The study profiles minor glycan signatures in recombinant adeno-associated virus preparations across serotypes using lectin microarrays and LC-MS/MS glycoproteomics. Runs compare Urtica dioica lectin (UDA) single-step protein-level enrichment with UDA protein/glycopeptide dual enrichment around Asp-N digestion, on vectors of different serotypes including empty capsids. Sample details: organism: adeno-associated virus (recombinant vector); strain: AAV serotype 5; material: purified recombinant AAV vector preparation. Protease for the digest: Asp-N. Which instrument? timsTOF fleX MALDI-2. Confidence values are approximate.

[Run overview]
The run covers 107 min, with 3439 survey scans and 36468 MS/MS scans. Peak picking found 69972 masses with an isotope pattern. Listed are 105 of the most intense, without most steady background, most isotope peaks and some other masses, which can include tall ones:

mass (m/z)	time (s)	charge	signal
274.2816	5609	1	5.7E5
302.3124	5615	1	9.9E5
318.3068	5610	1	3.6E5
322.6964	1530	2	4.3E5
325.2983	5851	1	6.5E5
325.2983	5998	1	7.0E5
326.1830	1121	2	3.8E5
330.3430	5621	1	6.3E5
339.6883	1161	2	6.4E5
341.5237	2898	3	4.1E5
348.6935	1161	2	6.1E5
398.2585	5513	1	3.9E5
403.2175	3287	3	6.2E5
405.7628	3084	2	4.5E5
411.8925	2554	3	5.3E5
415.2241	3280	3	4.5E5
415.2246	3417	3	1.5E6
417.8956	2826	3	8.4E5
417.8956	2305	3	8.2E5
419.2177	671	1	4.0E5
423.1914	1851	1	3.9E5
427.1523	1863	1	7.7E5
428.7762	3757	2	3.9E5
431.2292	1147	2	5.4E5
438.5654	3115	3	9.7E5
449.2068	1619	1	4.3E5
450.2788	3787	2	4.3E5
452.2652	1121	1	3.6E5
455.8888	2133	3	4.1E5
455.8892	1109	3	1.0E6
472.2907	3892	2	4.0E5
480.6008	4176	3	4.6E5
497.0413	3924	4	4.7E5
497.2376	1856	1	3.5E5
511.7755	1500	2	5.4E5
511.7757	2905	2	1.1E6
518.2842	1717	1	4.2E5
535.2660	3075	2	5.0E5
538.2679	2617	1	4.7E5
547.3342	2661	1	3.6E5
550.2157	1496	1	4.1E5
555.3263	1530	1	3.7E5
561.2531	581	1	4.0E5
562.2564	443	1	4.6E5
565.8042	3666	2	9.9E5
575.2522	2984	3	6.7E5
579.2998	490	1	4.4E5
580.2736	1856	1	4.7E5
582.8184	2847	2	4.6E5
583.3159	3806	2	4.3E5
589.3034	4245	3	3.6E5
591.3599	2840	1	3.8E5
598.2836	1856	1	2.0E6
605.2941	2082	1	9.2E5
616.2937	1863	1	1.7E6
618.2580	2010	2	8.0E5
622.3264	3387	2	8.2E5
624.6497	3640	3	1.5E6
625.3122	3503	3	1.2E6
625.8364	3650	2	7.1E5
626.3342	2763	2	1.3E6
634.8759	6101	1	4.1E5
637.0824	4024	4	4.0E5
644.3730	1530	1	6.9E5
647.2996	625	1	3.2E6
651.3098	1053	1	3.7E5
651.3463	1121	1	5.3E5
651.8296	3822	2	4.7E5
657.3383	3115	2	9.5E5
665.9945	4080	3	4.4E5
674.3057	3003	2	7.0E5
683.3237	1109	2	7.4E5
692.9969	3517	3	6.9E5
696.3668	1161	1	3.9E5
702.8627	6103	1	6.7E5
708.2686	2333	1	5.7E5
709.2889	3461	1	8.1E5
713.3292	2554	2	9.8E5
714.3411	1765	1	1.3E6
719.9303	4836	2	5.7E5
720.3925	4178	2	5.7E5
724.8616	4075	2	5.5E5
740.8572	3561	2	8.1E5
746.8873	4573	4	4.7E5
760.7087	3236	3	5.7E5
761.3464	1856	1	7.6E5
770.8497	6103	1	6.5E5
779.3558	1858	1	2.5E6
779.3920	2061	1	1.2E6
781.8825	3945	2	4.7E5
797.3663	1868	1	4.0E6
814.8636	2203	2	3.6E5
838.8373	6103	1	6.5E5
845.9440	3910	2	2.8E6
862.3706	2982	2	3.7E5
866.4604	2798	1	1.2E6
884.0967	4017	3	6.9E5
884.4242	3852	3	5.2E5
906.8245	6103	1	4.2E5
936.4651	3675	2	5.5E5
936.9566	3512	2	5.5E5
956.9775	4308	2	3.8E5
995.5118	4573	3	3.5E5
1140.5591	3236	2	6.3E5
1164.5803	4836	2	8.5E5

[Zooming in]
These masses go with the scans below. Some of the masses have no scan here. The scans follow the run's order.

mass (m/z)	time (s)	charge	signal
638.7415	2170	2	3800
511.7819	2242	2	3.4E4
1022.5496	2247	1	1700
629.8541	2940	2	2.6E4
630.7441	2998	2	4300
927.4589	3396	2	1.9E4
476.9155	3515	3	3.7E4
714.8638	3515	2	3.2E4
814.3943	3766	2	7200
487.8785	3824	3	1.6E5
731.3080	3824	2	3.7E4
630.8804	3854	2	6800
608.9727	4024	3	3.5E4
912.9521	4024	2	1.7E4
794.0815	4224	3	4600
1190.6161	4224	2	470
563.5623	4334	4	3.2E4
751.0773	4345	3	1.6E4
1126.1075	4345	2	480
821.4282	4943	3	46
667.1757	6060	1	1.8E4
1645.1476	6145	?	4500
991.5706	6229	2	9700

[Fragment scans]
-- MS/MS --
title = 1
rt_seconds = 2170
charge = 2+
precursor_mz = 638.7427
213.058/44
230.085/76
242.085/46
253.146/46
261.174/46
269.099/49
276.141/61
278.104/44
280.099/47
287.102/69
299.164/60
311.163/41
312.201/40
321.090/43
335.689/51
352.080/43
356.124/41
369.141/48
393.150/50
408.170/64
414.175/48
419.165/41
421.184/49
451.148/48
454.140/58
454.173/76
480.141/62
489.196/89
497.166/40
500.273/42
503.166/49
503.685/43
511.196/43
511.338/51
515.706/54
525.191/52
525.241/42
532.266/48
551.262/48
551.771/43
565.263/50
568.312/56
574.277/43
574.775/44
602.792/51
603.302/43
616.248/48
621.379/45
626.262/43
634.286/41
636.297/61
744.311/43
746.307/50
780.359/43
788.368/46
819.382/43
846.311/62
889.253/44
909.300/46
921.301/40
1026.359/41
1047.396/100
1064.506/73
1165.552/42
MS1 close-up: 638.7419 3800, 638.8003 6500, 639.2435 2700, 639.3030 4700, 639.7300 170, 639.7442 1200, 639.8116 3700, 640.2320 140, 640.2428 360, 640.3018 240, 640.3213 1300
Ions assigned:
mz,ion
1047.396,y11
287.102,b3 +DNG
356.124,b4-H2O
909.300,b9-NH3
Assignment: DNGSGM[+15.9949]C[+45.9877]KAGFAG - toss-up

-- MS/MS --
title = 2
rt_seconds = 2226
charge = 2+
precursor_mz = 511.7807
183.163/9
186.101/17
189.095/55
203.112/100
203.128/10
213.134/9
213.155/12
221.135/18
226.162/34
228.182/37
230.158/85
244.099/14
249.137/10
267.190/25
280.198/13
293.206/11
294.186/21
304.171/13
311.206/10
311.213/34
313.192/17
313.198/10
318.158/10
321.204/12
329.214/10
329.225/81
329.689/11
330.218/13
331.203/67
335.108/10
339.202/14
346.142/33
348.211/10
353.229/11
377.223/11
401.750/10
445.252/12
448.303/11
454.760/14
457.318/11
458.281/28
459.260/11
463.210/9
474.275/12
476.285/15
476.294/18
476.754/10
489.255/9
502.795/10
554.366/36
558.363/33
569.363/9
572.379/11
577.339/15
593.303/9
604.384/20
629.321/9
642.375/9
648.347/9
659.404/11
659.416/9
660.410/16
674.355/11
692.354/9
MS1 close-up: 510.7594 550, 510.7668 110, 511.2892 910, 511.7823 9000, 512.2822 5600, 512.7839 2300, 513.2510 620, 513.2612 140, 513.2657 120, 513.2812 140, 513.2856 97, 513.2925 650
Ions assigned:
mz,ion
331.203,y3 +KPS
558.363,y5 +KV
659.404,y6 +T
593.303,b5
692.354,b6 +V
459.260,b8^2 +KP
313.192,y3-H2O
642.375,y6-NH3
321.204,y6-H2O^2
445.252,y8-H2O^2
346.142,b3-H2O
674.355,b6-H2O
Assignment: DTFTKVKPS - very likely

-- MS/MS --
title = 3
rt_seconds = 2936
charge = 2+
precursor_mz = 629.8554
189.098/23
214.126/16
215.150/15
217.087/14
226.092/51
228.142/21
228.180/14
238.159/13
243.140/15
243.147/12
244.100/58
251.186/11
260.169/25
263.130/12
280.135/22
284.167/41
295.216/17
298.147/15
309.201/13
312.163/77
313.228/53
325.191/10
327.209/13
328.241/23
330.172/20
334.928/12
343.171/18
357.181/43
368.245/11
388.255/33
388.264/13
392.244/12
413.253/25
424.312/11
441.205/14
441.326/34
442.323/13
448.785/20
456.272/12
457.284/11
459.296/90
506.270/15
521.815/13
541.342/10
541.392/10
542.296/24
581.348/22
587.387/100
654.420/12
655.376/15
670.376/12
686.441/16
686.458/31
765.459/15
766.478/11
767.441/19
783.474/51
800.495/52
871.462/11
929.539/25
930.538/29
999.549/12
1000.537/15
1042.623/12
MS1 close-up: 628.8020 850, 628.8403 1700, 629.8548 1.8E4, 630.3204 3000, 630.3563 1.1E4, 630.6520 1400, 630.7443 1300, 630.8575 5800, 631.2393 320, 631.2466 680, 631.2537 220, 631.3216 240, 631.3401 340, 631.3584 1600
Ions assigned:
mz,ion
388.255,y3 +KIQ
459.296,y4 +A
587.387,y5 +K
686.458,y6 +V
800.495,y7 +N
929.539,y8 +E
1042.623,y9 +I
521.815,y9^2
330.172,b3 +DTI
871.462,b8
999.549,b9 +K
783.474,y7-NH3
392.244,y7-NH3^2
456.272,y8-H2O^2
441.205,b4-H2O
413.253,int. NVKA
930.538,y8 iso1
Assignment: DTIENVKAKIQ - near certain

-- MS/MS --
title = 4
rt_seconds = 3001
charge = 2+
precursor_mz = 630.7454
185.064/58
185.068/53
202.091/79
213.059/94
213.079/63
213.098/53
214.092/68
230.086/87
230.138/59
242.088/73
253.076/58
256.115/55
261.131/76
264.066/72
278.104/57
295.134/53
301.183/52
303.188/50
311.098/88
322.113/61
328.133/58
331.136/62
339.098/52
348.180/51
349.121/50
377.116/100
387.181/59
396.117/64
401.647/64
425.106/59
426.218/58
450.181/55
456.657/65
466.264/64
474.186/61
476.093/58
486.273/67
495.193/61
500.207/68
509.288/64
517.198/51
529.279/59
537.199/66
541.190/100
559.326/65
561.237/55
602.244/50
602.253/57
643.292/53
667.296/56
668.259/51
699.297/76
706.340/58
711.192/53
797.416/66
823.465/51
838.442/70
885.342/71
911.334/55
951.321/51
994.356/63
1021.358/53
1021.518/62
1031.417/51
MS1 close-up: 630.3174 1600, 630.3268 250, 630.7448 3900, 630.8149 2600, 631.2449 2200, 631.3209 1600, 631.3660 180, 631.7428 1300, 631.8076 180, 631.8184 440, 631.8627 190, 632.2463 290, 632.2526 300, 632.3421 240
Ions assigned:
mz,ion
699.297,y7
1031.417,y11
711.192,b7
Assignment: DNGSGMC[+45.9877]KAGFAG - very likely

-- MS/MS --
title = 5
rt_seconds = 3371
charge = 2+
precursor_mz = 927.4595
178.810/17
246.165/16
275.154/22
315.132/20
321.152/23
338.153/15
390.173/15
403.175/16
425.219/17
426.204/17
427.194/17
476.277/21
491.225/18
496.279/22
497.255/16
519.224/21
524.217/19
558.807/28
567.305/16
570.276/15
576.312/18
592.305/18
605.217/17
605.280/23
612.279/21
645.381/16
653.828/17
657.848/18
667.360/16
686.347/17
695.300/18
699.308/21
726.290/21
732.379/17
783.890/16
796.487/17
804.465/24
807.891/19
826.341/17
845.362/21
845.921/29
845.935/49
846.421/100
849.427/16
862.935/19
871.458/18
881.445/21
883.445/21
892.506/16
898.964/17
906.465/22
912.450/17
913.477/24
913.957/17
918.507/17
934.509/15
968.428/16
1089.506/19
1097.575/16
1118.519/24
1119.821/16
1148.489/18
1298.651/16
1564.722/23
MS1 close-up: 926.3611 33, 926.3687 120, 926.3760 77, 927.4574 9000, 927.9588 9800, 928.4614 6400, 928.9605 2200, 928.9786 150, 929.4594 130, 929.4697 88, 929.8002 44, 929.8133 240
Ions assigned: none
Assignment: no peptide assigned

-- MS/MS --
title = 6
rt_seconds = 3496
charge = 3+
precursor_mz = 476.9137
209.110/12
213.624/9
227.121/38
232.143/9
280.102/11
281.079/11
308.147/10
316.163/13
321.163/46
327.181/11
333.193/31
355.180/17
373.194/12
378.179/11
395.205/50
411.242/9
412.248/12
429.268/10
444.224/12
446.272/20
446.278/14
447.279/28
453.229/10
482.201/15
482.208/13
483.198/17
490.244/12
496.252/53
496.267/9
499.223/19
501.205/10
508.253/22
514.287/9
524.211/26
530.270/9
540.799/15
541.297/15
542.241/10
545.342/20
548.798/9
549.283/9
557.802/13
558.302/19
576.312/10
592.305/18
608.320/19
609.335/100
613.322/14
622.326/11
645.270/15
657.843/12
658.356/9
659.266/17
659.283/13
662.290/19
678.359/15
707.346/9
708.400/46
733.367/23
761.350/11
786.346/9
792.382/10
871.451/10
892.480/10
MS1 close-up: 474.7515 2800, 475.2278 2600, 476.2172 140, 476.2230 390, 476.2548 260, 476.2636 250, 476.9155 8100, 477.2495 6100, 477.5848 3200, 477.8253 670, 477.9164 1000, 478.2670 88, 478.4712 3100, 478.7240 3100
Ions assigned:
mz,ion
395.205,y3 +GRY
496.252,y4 +T
609.335,y5 +L
708.400,y6 +V
514.287,y8^2 +RY
557.802,y9^2 +S
622.326,y10^2 +E
657.843,y11^2 +A
378.179,y3-NH3
592.305,y5-NH3
548.798,y9-H2O^2
549.283,y9-NH3^2
613.322,y10-H2O^2
Assignment: NAESRYVLTGRY - near certain

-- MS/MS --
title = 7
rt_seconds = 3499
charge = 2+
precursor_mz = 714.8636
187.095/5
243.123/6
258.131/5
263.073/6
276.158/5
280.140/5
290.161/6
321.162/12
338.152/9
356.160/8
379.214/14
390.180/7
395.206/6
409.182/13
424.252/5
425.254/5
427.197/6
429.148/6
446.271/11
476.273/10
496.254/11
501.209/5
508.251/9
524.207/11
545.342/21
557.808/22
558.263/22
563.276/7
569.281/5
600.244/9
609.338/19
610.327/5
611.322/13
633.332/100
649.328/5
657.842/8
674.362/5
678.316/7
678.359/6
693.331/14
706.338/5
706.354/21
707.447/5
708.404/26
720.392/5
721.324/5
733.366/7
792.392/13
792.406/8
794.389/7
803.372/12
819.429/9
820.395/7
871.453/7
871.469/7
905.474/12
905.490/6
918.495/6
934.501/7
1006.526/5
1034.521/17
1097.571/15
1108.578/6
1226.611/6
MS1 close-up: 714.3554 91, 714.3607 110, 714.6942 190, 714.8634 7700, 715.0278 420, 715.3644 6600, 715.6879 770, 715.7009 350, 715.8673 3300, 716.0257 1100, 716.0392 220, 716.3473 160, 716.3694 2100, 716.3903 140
The same neutral mass as scan 6, at another charge and at about the same time. Shared peaks include that scan's y3, y4, y5, y6, y9^2 and y11^2.
Ions assigned:
mz,ion
395.206,y3 +GRY
496.254,y4 +T
609.338,y5 +L
708.404,y6 +V
871.469,y7 +Y
557.808,y9^2 +SR
657.842,y11^2 +AE
558.263,b5
721.324,b6 +Y
820.395,b7 +V
1034.521,b9 +LT
321.162,y2-NH3
1097.571,y9-NH3
1226.611,y10-NH3
649.328,y11-NH3^2
803.372,b7-NH3
693.331,a6
1006.526,a9
706.354,precursor-NH3^2
Assignment: NAESRYVLTGRY - near certain

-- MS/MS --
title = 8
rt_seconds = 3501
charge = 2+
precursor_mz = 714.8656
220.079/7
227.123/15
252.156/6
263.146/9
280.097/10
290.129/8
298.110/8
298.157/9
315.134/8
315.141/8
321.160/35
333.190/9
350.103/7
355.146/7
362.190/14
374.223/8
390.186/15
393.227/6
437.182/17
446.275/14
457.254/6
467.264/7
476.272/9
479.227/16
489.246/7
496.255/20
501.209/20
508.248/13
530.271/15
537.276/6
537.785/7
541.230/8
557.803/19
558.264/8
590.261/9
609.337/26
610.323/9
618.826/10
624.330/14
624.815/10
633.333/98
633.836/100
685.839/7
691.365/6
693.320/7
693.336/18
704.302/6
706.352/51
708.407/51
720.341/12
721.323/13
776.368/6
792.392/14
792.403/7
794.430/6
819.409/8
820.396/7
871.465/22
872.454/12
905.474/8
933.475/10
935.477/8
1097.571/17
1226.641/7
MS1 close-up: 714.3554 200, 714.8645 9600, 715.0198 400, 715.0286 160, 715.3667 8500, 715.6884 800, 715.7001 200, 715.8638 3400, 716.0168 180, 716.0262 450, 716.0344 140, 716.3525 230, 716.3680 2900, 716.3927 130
Same neutral mass as scan 6, at another charge and at about the same time. The peaks in common include scan 6's y4, y5, y6 and y9^2.
Ions assigned:
mz,ion
496.255,y4
609.337,y5 +L
708.407,y6 +V
871.465,y7 +Y
557.803,y9^2 +SR
315.134,b3 +NAE
558.264,b5 +SR
721.323,b6 +Y
820.396,b7 +V
933.475,b8 +L
624.330,b11^2 +TGR
321.160,y2-NH3
479.227,y4-NH3
691.365,y6-NH3
1097.571,y9-NH3
1226.641,y10-NH3
541.230,b5-NH3
704.302,b6-NH3
537.276,b10-H2O^2
530.271,a5
693.336,a6
792.403,a7
706.352,precursor-NH3^2
Assignment: NAESRYVLTGRY - near certain

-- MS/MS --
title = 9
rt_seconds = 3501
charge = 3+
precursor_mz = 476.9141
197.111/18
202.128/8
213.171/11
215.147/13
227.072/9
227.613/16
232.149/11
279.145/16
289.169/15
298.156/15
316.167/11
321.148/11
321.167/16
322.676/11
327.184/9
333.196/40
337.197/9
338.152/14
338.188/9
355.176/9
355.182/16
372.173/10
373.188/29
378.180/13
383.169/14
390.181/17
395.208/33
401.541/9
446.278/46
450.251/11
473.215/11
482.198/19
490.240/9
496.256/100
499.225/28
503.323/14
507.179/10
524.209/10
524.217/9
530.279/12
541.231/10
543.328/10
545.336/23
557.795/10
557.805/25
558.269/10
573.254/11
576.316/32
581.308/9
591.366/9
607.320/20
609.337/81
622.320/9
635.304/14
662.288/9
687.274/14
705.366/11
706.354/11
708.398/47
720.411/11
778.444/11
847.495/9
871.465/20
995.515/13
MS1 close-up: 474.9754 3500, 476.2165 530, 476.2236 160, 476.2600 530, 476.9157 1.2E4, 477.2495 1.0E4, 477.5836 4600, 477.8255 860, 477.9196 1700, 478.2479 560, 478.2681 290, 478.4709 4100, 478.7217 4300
Same precursor as scan 6 and at about the same time. The peaks in common include that scan's y3, y4, y5, y6, y9^2 and y10^2.
Ions assigned:
mz,ion
338.188,y2 +RY
395.208,y3 +G
496.256,y4 +T
609.337,y5 +L
708.398,y6 +V
871.465,y7 +Y
557.805,y9^2 +SR
622.320,y10^2 +E
558.269,b5
378.180,y3-NH3
541.231,b5-NH3
Assignment: NAESRYVLTGRY - near certain

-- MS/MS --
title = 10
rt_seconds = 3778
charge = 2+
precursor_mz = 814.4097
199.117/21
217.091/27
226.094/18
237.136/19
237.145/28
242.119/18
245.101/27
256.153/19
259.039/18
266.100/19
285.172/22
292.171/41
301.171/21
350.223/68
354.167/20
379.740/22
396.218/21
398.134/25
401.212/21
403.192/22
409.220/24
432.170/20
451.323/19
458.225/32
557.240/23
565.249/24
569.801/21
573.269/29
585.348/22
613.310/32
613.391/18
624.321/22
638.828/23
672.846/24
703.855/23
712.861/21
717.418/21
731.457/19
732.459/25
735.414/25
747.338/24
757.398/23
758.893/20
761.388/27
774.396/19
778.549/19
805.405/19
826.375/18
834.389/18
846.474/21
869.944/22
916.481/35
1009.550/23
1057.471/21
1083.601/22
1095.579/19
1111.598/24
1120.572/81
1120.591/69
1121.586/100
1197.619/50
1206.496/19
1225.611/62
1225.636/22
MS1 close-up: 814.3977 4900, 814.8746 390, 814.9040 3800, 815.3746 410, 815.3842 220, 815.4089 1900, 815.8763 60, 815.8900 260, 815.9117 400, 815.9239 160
Ions assigned:
mz,ion
403.192,y3 +PTW
1120.572,y9
761.388,b6
1225.611,b10
613.310,b10^2
1197.619,a10
805.405,precursor-H2O^2
Assignment: DTYKPRIYTSPTW - long shot

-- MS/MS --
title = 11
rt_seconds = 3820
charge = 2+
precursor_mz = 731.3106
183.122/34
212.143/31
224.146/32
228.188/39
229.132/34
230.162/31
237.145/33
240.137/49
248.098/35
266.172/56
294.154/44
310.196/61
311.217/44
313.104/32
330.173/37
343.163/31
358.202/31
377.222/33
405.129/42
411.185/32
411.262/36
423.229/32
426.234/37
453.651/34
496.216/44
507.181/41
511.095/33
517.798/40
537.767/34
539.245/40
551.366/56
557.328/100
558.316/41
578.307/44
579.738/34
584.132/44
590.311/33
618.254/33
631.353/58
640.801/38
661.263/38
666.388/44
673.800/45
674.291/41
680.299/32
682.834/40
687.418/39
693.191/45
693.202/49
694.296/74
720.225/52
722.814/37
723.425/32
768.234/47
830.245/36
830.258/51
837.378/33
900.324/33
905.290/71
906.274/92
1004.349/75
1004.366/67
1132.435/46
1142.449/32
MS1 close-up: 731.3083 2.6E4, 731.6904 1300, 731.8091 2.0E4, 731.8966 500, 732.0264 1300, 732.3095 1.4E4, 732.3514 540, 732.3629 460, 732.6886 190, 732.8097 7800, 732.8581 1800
Ions assigned:
mz,ion
511.095,y4
768.234,y6 +KE
905.290,y7 +H
1004.349,y8 +V
1132.435,y9 +K
673.800,y11^2 +LT
557.328,b5
Assignment: DLTKVHKEC[+45.9877]C[+45.9877]HG - very likely

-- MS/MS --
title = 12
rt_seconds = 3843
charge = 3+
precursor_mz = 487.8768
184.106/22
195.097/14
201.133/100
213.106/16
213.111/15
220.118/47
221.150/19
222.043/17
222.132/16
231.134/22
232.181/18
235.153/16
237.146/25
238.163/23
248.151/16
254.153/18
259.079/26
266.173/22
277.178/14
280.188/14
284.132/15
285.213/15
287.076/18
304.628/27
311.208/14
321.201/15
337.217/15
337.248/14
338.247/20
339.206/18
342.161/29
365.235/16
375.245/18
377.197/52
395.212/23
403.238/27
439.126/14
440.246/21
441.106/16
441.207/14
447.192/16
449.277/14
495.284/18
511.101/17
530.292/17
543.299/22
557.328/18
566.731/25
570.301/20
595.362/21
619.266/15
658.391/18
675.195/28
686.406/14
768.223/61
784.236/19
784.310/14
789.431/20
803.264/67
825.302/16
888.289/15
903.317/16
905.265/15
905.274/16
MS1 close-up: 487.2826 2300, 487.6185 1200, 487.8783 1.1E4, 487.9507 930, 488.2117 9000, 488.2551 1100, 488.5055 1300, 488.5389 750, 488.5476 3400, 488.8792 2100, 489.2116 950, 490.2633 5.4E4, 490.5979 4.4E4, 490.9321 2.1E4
The same neutral mass as scan 11, at another charge and at about the same time. Recurring here: that scan's b5, y4, y6 and y7.
Ions assigned:
mz,ion
511.101,y4
768.223,y6 +KE
905.274,y7 +H
566.731,y9^2 +KV
557.328,b5
440.246,b4-H2O
403.238,b7-NH3^2
Assignment: DLTKVHKEC[+45.9877]C[+45.9877]HG - very likely

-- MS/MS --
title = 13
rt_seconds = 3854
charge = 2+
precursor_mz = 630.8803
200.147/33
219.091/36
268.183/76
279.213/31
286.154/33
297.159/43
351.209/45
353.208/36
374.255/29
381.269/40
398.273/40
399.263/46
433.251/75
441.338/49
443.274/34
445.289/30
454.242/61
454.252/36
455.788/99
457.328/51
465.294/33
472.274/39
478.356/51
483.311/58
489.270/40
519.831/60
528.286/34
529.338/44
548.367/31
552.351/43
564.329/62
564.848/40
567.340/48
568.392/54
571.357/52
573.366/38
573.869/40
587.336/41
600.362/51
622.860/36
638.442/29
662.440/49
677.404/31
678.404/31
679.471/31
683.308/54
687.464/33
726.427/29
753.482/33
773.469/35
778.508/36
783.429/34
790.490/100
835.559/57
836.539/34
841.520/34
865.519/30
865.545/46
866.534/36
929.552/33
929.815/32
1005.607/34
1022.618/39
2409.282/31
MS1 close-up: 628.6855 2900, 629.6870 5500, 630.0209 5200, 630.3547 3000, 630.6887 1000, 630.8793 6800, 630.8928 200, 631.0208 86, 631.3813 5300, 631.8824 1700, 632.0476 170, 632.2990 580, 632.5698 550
Ions assigned:
mz,ion
351.209,y3 +KFG
564.329,y5 +GR
677.404,y6 +I
790.490,y7 +L
573.366,y10^2 +AKR
455.788,b8^2
519.831,b9^2 +K
773.469,y7-NH3
929.552,y8-NH3
465.294,y8-NH3^2
529.338,y9-NH3^2
564.848,y10-NH3^2
297.159,b3-H2O
454.242,b4-NH3
573.869,y10^2 iso1
Assignment: DAKRLIGRKFG - near certain

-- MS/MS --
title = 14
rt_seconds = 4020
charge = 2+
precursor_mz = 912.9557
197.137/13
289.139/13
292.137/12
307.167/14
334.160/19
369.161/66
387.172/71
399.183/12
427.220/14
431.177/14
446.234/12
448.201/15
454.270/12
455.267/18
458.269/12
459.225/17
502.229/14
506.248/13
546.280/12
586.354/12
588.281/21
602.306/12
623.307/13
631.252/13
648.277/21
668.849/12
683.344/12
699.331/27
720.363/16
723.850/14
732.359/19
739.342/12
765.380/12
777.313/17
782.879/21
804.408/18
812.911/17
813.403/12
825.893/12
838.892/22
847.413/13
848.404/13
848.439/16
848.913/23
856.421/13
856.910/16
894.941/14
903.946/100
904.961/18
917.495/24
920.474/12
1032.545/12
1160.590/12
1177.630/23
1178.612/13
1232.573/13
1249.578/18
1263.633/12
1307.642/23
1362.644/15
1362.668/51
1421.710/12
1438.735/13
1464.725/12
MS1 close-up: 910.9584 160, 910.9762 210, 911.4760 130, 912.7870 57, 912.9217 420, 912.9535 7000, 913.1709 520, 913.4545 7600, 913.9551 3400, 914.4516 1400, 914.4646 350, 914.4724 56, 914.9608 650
Ions assigned:
mz,ion
1177.630,y10
1438.735,y12 +FN
812.911,y13^2 +W
848.439,y14^2 +A
387.172,b3 +EAW
648.277,b5 +FN
777.313,b6 +E
1249.578,b10
1362.668,b11 +L
732.359,b12^2 +T
782.879,b13^2 +T
847.413,b14^2 +E
1160.590,y10-NH3
1421.710,y12-NH3
804.408,y13-NH3^2
369.161,b3-H2O
631.252,b5-NH3
1232.573,b10-NH3
723.850,b12-NH3^2
838.892,b14-NH3^2
903.946,precursor-H2O^2
Assignment: EAWFNEKSKELTTEI - near certain

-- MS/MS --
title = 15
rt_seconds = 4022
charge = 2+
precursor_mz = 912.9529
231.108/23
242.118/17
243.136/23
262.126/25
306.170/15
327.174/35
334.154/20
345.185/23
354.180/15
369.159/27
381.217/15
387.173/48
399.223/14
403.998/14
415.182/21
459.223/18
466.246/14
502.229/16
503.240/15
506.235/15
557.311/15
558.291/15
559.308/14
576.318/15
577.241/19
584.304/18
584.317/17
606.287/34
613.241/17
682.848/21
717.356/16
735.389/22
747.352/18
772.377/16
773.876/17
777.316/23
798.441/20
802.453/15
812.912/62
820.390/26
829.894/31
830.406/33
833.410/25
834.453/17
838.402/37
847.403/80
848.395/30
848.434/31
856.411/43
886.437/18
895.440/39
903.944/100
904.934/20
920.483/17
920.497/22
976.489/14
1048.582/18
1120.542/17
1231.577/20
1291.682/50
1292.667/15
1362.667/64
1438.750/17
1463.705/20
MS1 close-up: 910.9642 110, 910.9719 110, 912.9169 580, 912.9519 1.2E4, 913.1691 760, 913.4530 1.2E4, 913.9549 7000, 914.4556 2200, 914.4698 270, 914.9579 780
Same precursor as scan 14 and at about the same time. Recurring here: that scan's b3, b6, b11, b14^2, y12, y13^2 and y14^2.
Ions assigned:
mz,ion
576.318,y5
920.497,y8 +SKE
1048.582,y9 +K
1291.682,y11 +NE
1438.750,y12 +F
812.912,y13^2 +W
848.434,y14^2 +A
387.173,b3 +EAW
777.316,b6 +FNE
1120.542,b9 +KSK
1362.667,b11 +EL
1463.705,b12 +T
847.403,b14^2 +TE
243.136,y2-H2O
369.159,b3-H2O
1231.577,b10-H2O
773.876,b13-H2O^2
838.402,b14-H2O^2
903.944,precursor-H2O^2
334.154,int. WF
459.223,int. NEKS
577.241,int. WFNE
Assignment: EAWFNEKSKELTTEI - near certain

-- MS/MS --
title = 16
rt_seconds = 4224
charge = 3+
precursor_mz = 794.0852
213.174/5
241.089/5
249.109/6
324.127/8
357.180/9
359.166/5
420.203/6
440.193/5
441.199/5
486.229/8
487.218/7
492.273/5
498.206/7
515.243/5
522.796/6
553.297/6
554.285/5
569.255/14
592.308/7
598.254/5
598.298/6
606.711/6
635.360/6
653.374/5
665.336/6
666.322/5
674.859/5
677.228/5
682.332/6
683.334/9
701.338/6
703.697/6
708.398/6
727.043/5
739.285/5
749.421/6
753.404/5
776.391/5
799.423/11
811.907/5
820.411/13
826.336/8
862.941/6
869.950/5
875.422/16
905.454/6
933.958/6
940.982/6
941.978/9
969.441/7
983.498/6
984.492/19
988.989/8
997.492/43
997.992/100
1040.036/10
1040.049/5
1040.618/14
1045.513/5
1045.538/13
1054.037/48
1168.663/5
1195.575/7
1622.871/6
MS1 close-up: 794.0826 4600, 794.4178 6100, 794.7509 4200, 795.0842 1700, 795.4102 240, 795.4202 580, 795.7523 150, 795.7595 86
Ions assigned:
mz,ion
357.180,b3 +DLQ
486.229,b4 +E
799.423,b7 +TLV
1040.618,b9 +KI
1168.663,b10 +Q
753.404,b13^2 +AEH
997.492,b18^2
1054.037,b19^2 +L
1195.575,y12-NH3
569.255,b5-H2O
682.332,b6-H2O
683.334,b6-NH3
988.989,b18-NH3^2
1045.513,b19-NH3^2
997.992,b18^2 iso1
Assignment: DLQETLVKIQAEHSESGQLVGV - very likely

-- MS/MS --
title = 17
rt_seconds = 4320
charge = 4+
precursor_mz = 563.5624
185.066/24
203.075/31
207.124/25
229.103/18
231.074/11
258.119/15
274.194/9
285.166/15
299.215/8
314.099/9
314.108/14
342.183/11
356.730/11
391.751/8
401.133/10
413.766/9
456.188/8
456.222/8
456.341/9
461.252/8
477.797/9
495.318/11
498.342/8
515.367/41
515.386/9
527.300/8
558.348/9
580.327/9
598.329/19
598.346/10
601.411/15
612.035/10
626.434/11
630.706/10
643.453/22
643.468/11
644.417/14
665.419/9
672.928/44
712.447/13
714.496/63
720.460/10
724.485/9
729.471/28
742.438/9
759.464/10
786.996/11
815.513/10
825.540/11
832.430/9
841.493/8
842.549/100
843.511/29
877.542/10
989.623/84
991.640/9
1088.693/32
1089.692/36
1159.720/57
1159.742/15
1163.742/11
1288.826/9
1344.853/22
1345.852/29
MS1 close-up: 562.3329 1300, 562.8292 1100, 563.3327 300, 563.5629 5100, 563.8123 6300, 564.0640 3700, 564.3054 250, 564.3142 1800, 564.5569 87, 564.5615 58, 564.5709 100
Ions assigned:
mz,ion
515.367,y4
643.468,y5 +K
714.496,y6 +A
842.549,y7 +Q
989.623,y8 +F
495.318,y8^2
1088.693,y9 +V
1159.742,y10 +A
644.417,y11^2 +K
1344.853,y12 +G
672.928,y12^2
729.471,y13^2 +L
843.511,y16^2 +GGN
498.342,y4-NH3
626.434,y5-NH3
825.540,y7-NH3
314.099,b3-H2O
401.133,b4-H2O
1089.692,y9 iso1
1345.852,y12 iso1
Assignment: DDTSFGGNLGKAVFQAKKRVL - near certain

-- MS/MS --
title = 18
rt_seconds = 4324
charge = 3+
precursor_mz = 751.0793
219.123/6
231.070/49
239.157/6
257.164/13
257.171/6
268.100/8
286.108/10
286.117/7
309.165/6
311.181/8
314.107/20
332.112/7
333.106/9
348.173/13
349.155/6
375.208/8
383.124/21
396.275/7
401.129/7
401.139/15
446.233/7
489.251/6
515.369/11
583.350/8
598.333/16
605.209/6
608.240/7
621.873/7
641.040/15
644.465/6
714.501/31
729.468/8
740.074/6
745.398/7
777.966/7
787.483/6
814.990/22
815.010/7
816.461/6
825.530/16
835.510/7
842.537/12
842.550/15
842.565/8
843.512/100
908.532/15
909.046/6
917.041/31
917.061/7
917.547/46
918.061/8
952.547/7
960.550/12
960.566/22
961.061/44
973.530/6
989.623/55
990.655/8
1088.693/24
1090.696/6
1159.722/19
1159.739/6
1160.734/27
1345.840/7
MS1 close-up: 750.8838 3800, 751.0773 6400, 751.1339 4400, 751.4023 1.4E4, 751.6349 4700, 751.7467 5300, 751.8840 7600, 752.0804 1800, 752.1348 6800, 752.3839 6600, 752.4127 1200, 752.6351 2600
The same neutral mass as scan 17, at another charge and at about the same time. Shared peaks include scan 17's y4, y6, y7, y8, y9, y10, y13^2 and y16^2.
Ions assigned:
mz,ion
515.369,y4
714.501,y6 +AK
842.550,y7 +Q
989.623,y8 +F
1088.693,y9 +V
1159.739,y10 +A
729.468,y13^2 +LGK
815.010,y15^2 +GN
843.512,y16^2 +G
917.041,y17^2 +F
960.566,y18^2 +S
332.112,b3 +DDT
825.530,y7-NH3
777.966,y14-NH3^2
908.532,y17-NH3^2
401.129,b4-H2O
605.209,b6-H2O
745.398,precursor-NH3^3
917.547,y17^2 iso1
961.061,y18^2 iso1
Assignment: DDTSFGGNLGKAVFQAKKRVL - near certain

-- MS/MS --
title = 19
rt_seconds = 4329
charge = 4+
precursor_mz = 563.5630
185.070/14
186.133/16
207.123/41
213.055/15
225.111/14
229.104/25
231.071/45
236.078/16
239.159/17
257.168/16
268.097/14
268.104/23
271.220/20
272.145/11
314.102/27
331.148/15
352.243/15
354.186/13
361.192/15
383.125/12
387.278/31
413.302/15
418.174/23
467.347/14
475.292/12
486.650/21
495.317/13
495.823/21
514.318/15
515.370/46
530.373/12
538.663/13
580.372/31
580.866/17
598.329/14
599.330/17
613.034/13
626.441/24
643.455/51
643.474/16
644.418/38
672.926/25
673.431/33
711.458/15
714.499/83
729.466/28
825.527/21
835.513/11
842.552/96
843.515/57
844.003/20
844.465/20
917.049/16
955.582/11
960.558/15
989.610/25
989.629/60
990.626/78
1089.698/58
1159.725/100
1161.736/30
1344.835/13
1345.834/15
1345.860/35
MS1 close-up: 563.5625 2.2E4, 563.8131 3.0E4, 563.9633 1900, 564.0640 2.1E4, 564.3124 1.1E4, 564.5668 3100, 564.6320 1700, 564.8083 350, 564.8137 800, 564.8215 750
The same precursor as scan 17 and at about the same time. The peaks in common include scan 17's y8, y8^2, y10, y11^2, y12, y12^2, y13^2 and y16^2.
Ions assigned:
mz,ion
387.278,y3 +RVL
515.370,y4 +K
643.455,y5 +K
714.499,y6 +A
842.552,y7 +Q
989.629,y8 +F
495.317,y8^2
1159.725,y10 +AV
580.372,y10^2
644.418,y11^2 +K
1344.835,y12 +G
672.926,y12^2
729.466,y13^2 +L
486.650,y13^3
843.515,y16^2 +GGN
917.049,y17^2 +F
960.558,y18^2 +S
626.441,y5-NH3
825.527,y7-NH3
213.055,b2-H2O
314.102,b3-H2O
413.302,int. KKR
673.431,y12^2 iso1
1345.834,y12 iso1
Assignment: DDTSFGGNLGKAVFQAKKRVL - near certain

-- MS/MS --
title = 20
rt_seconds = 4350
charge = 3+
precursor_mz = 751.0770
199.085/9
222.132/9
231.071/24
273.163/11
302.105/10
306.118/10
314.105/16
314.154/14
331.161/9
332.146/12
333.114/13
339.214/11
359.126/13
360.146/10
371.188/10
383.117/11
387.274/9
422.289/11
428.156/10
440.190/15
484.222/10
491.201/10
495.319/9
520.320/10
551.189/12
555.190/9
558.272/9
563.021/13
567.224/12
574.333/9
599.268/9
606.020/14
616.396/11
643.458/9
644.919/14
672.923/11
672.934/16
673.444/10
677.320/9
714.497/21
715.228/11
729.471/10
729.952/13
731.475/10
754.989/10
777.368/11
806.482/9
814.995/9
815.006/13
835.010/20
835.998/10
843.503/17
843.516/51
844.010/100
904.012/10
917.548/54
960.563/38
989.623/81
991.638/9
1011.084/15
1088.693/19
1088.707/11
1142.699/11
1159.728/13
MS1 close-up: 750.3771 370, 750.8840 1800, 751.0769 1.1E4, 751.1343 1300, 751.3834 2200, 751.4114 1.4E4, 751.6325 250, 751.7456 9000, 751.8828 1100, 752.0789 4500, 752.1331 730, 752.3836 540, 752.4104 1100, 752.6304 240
The same precursor as scan 18 and at about the same time. Shared peaks include that scan's y6, y8, y9, y10, y13^2, y15^2, y16^2 and y18^2.
Ions assigned:
mz,ion
387.274,y3 +RVL
643.458,y5 +KK
714.497,y6 +A
989.623,y8 +FQ
495.319,y8^2
1088.693,y9 +V
1159.728,y10 +A
672.923,y12^2 +GK
729.471,y13^2 +L
815.006,y15^2 +GN
843.516,y16^2 +G
960.563,y18^2 +SF
1011.084,y19^2 +T
1142.699,y10-NH3
806.482,y15-NH3^2
835.010,y16-NH3^2
844.010,y16^2 iso1
Assignment: DDTSFGGNLGKAVFQAKKRVL - near certain

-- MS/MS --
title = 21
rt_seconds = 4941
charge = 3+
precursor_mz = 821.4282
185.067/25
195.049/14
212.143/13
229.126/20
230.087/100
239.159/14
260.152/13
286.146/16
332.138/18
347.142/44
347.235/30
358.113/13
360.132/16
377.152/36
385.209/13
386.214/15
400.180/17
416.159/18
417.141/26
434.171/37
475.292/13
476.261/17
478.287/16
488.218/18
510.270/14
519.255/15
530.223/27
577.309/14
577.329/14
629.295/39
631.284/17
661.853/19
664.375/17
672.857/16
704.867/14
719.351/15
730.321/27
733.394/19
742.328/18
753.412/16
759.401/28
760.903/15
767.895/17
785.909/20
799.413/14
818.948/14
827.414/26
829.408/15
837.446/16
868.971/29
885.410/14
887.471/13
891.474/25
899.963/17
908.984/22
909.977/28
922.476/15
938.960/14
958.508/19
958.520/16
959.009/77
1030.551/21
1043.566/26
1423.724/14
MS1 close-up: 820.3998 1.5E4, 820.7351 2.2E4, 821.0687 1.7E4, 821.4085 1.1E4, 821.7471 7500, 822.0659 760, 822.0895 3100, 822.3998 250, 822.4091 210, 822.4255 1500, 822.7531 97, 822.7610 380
Ions assigned:
mz,ion
347.235,y3 +KTV
475.292,y4 +Q
759.401,y14^2
908.984,y17^2 +EGL
958.508,y18^2 +V
1043.566,y20^2 +GI
377.152,b3 +DNF
434.171,b4 +G
899.963,y17-H2O^2
416.159,b4-H2O
417.141,b4-NH3
530.223,b5-NH3
629.295,b6-NH3
Assignment: DNFGIVEGLM[Oxidation]TTVHAITATQKTV - very likely

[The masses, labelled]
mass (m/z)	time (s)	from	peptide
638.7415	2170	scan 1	DNGSGM[+15.9949]C[+45.9877]KAGFAG (uncertain)
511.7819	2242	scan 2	DTFTKVKPS
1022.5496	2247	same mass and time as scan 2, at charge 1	DTFTKVKPS
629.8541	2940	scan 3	DTIENVKAKIQ
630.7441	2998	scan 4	DNGSGMC[+45.9877]KAGFAG
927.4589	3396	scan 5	not assigned
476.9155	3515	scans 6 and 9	NAESRYVLTGRY
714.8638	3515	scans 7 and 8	NAESRYVLTGRY
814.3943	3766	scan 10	DTYKPRIYTSPTW (only a guess)
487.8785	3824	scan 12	DLTKVHKEC[+45.9877]C[+45.9877]HG
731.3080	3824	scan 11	DLTKVHKEC[+45.9877]C[+45.9877]HG
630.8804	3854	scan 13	DAKRLIGRKFG
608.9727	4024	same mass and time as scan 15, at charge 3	EAWFNEKSKELTTEI
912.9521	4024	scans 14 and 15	EAWFNEKSKELTTEI
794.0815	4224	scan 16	DLQETLVKIQAEHSESGQLVGV
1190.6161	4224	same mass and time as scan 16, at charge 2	DLQETLVKIQAEHSESGQLVGV
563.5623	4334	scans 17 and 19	DDTSFGGNLGKAVFQAKKRVL
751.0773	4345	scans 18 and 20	DDTSFGGNLGKAVFQAKKRVL
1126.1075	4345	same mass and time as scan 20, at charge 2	DDTSFGGNLGKAVFQAKKRVL
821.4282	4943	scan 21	DNFGIVEGLM[Oxidation]TTVHAITATQKTV
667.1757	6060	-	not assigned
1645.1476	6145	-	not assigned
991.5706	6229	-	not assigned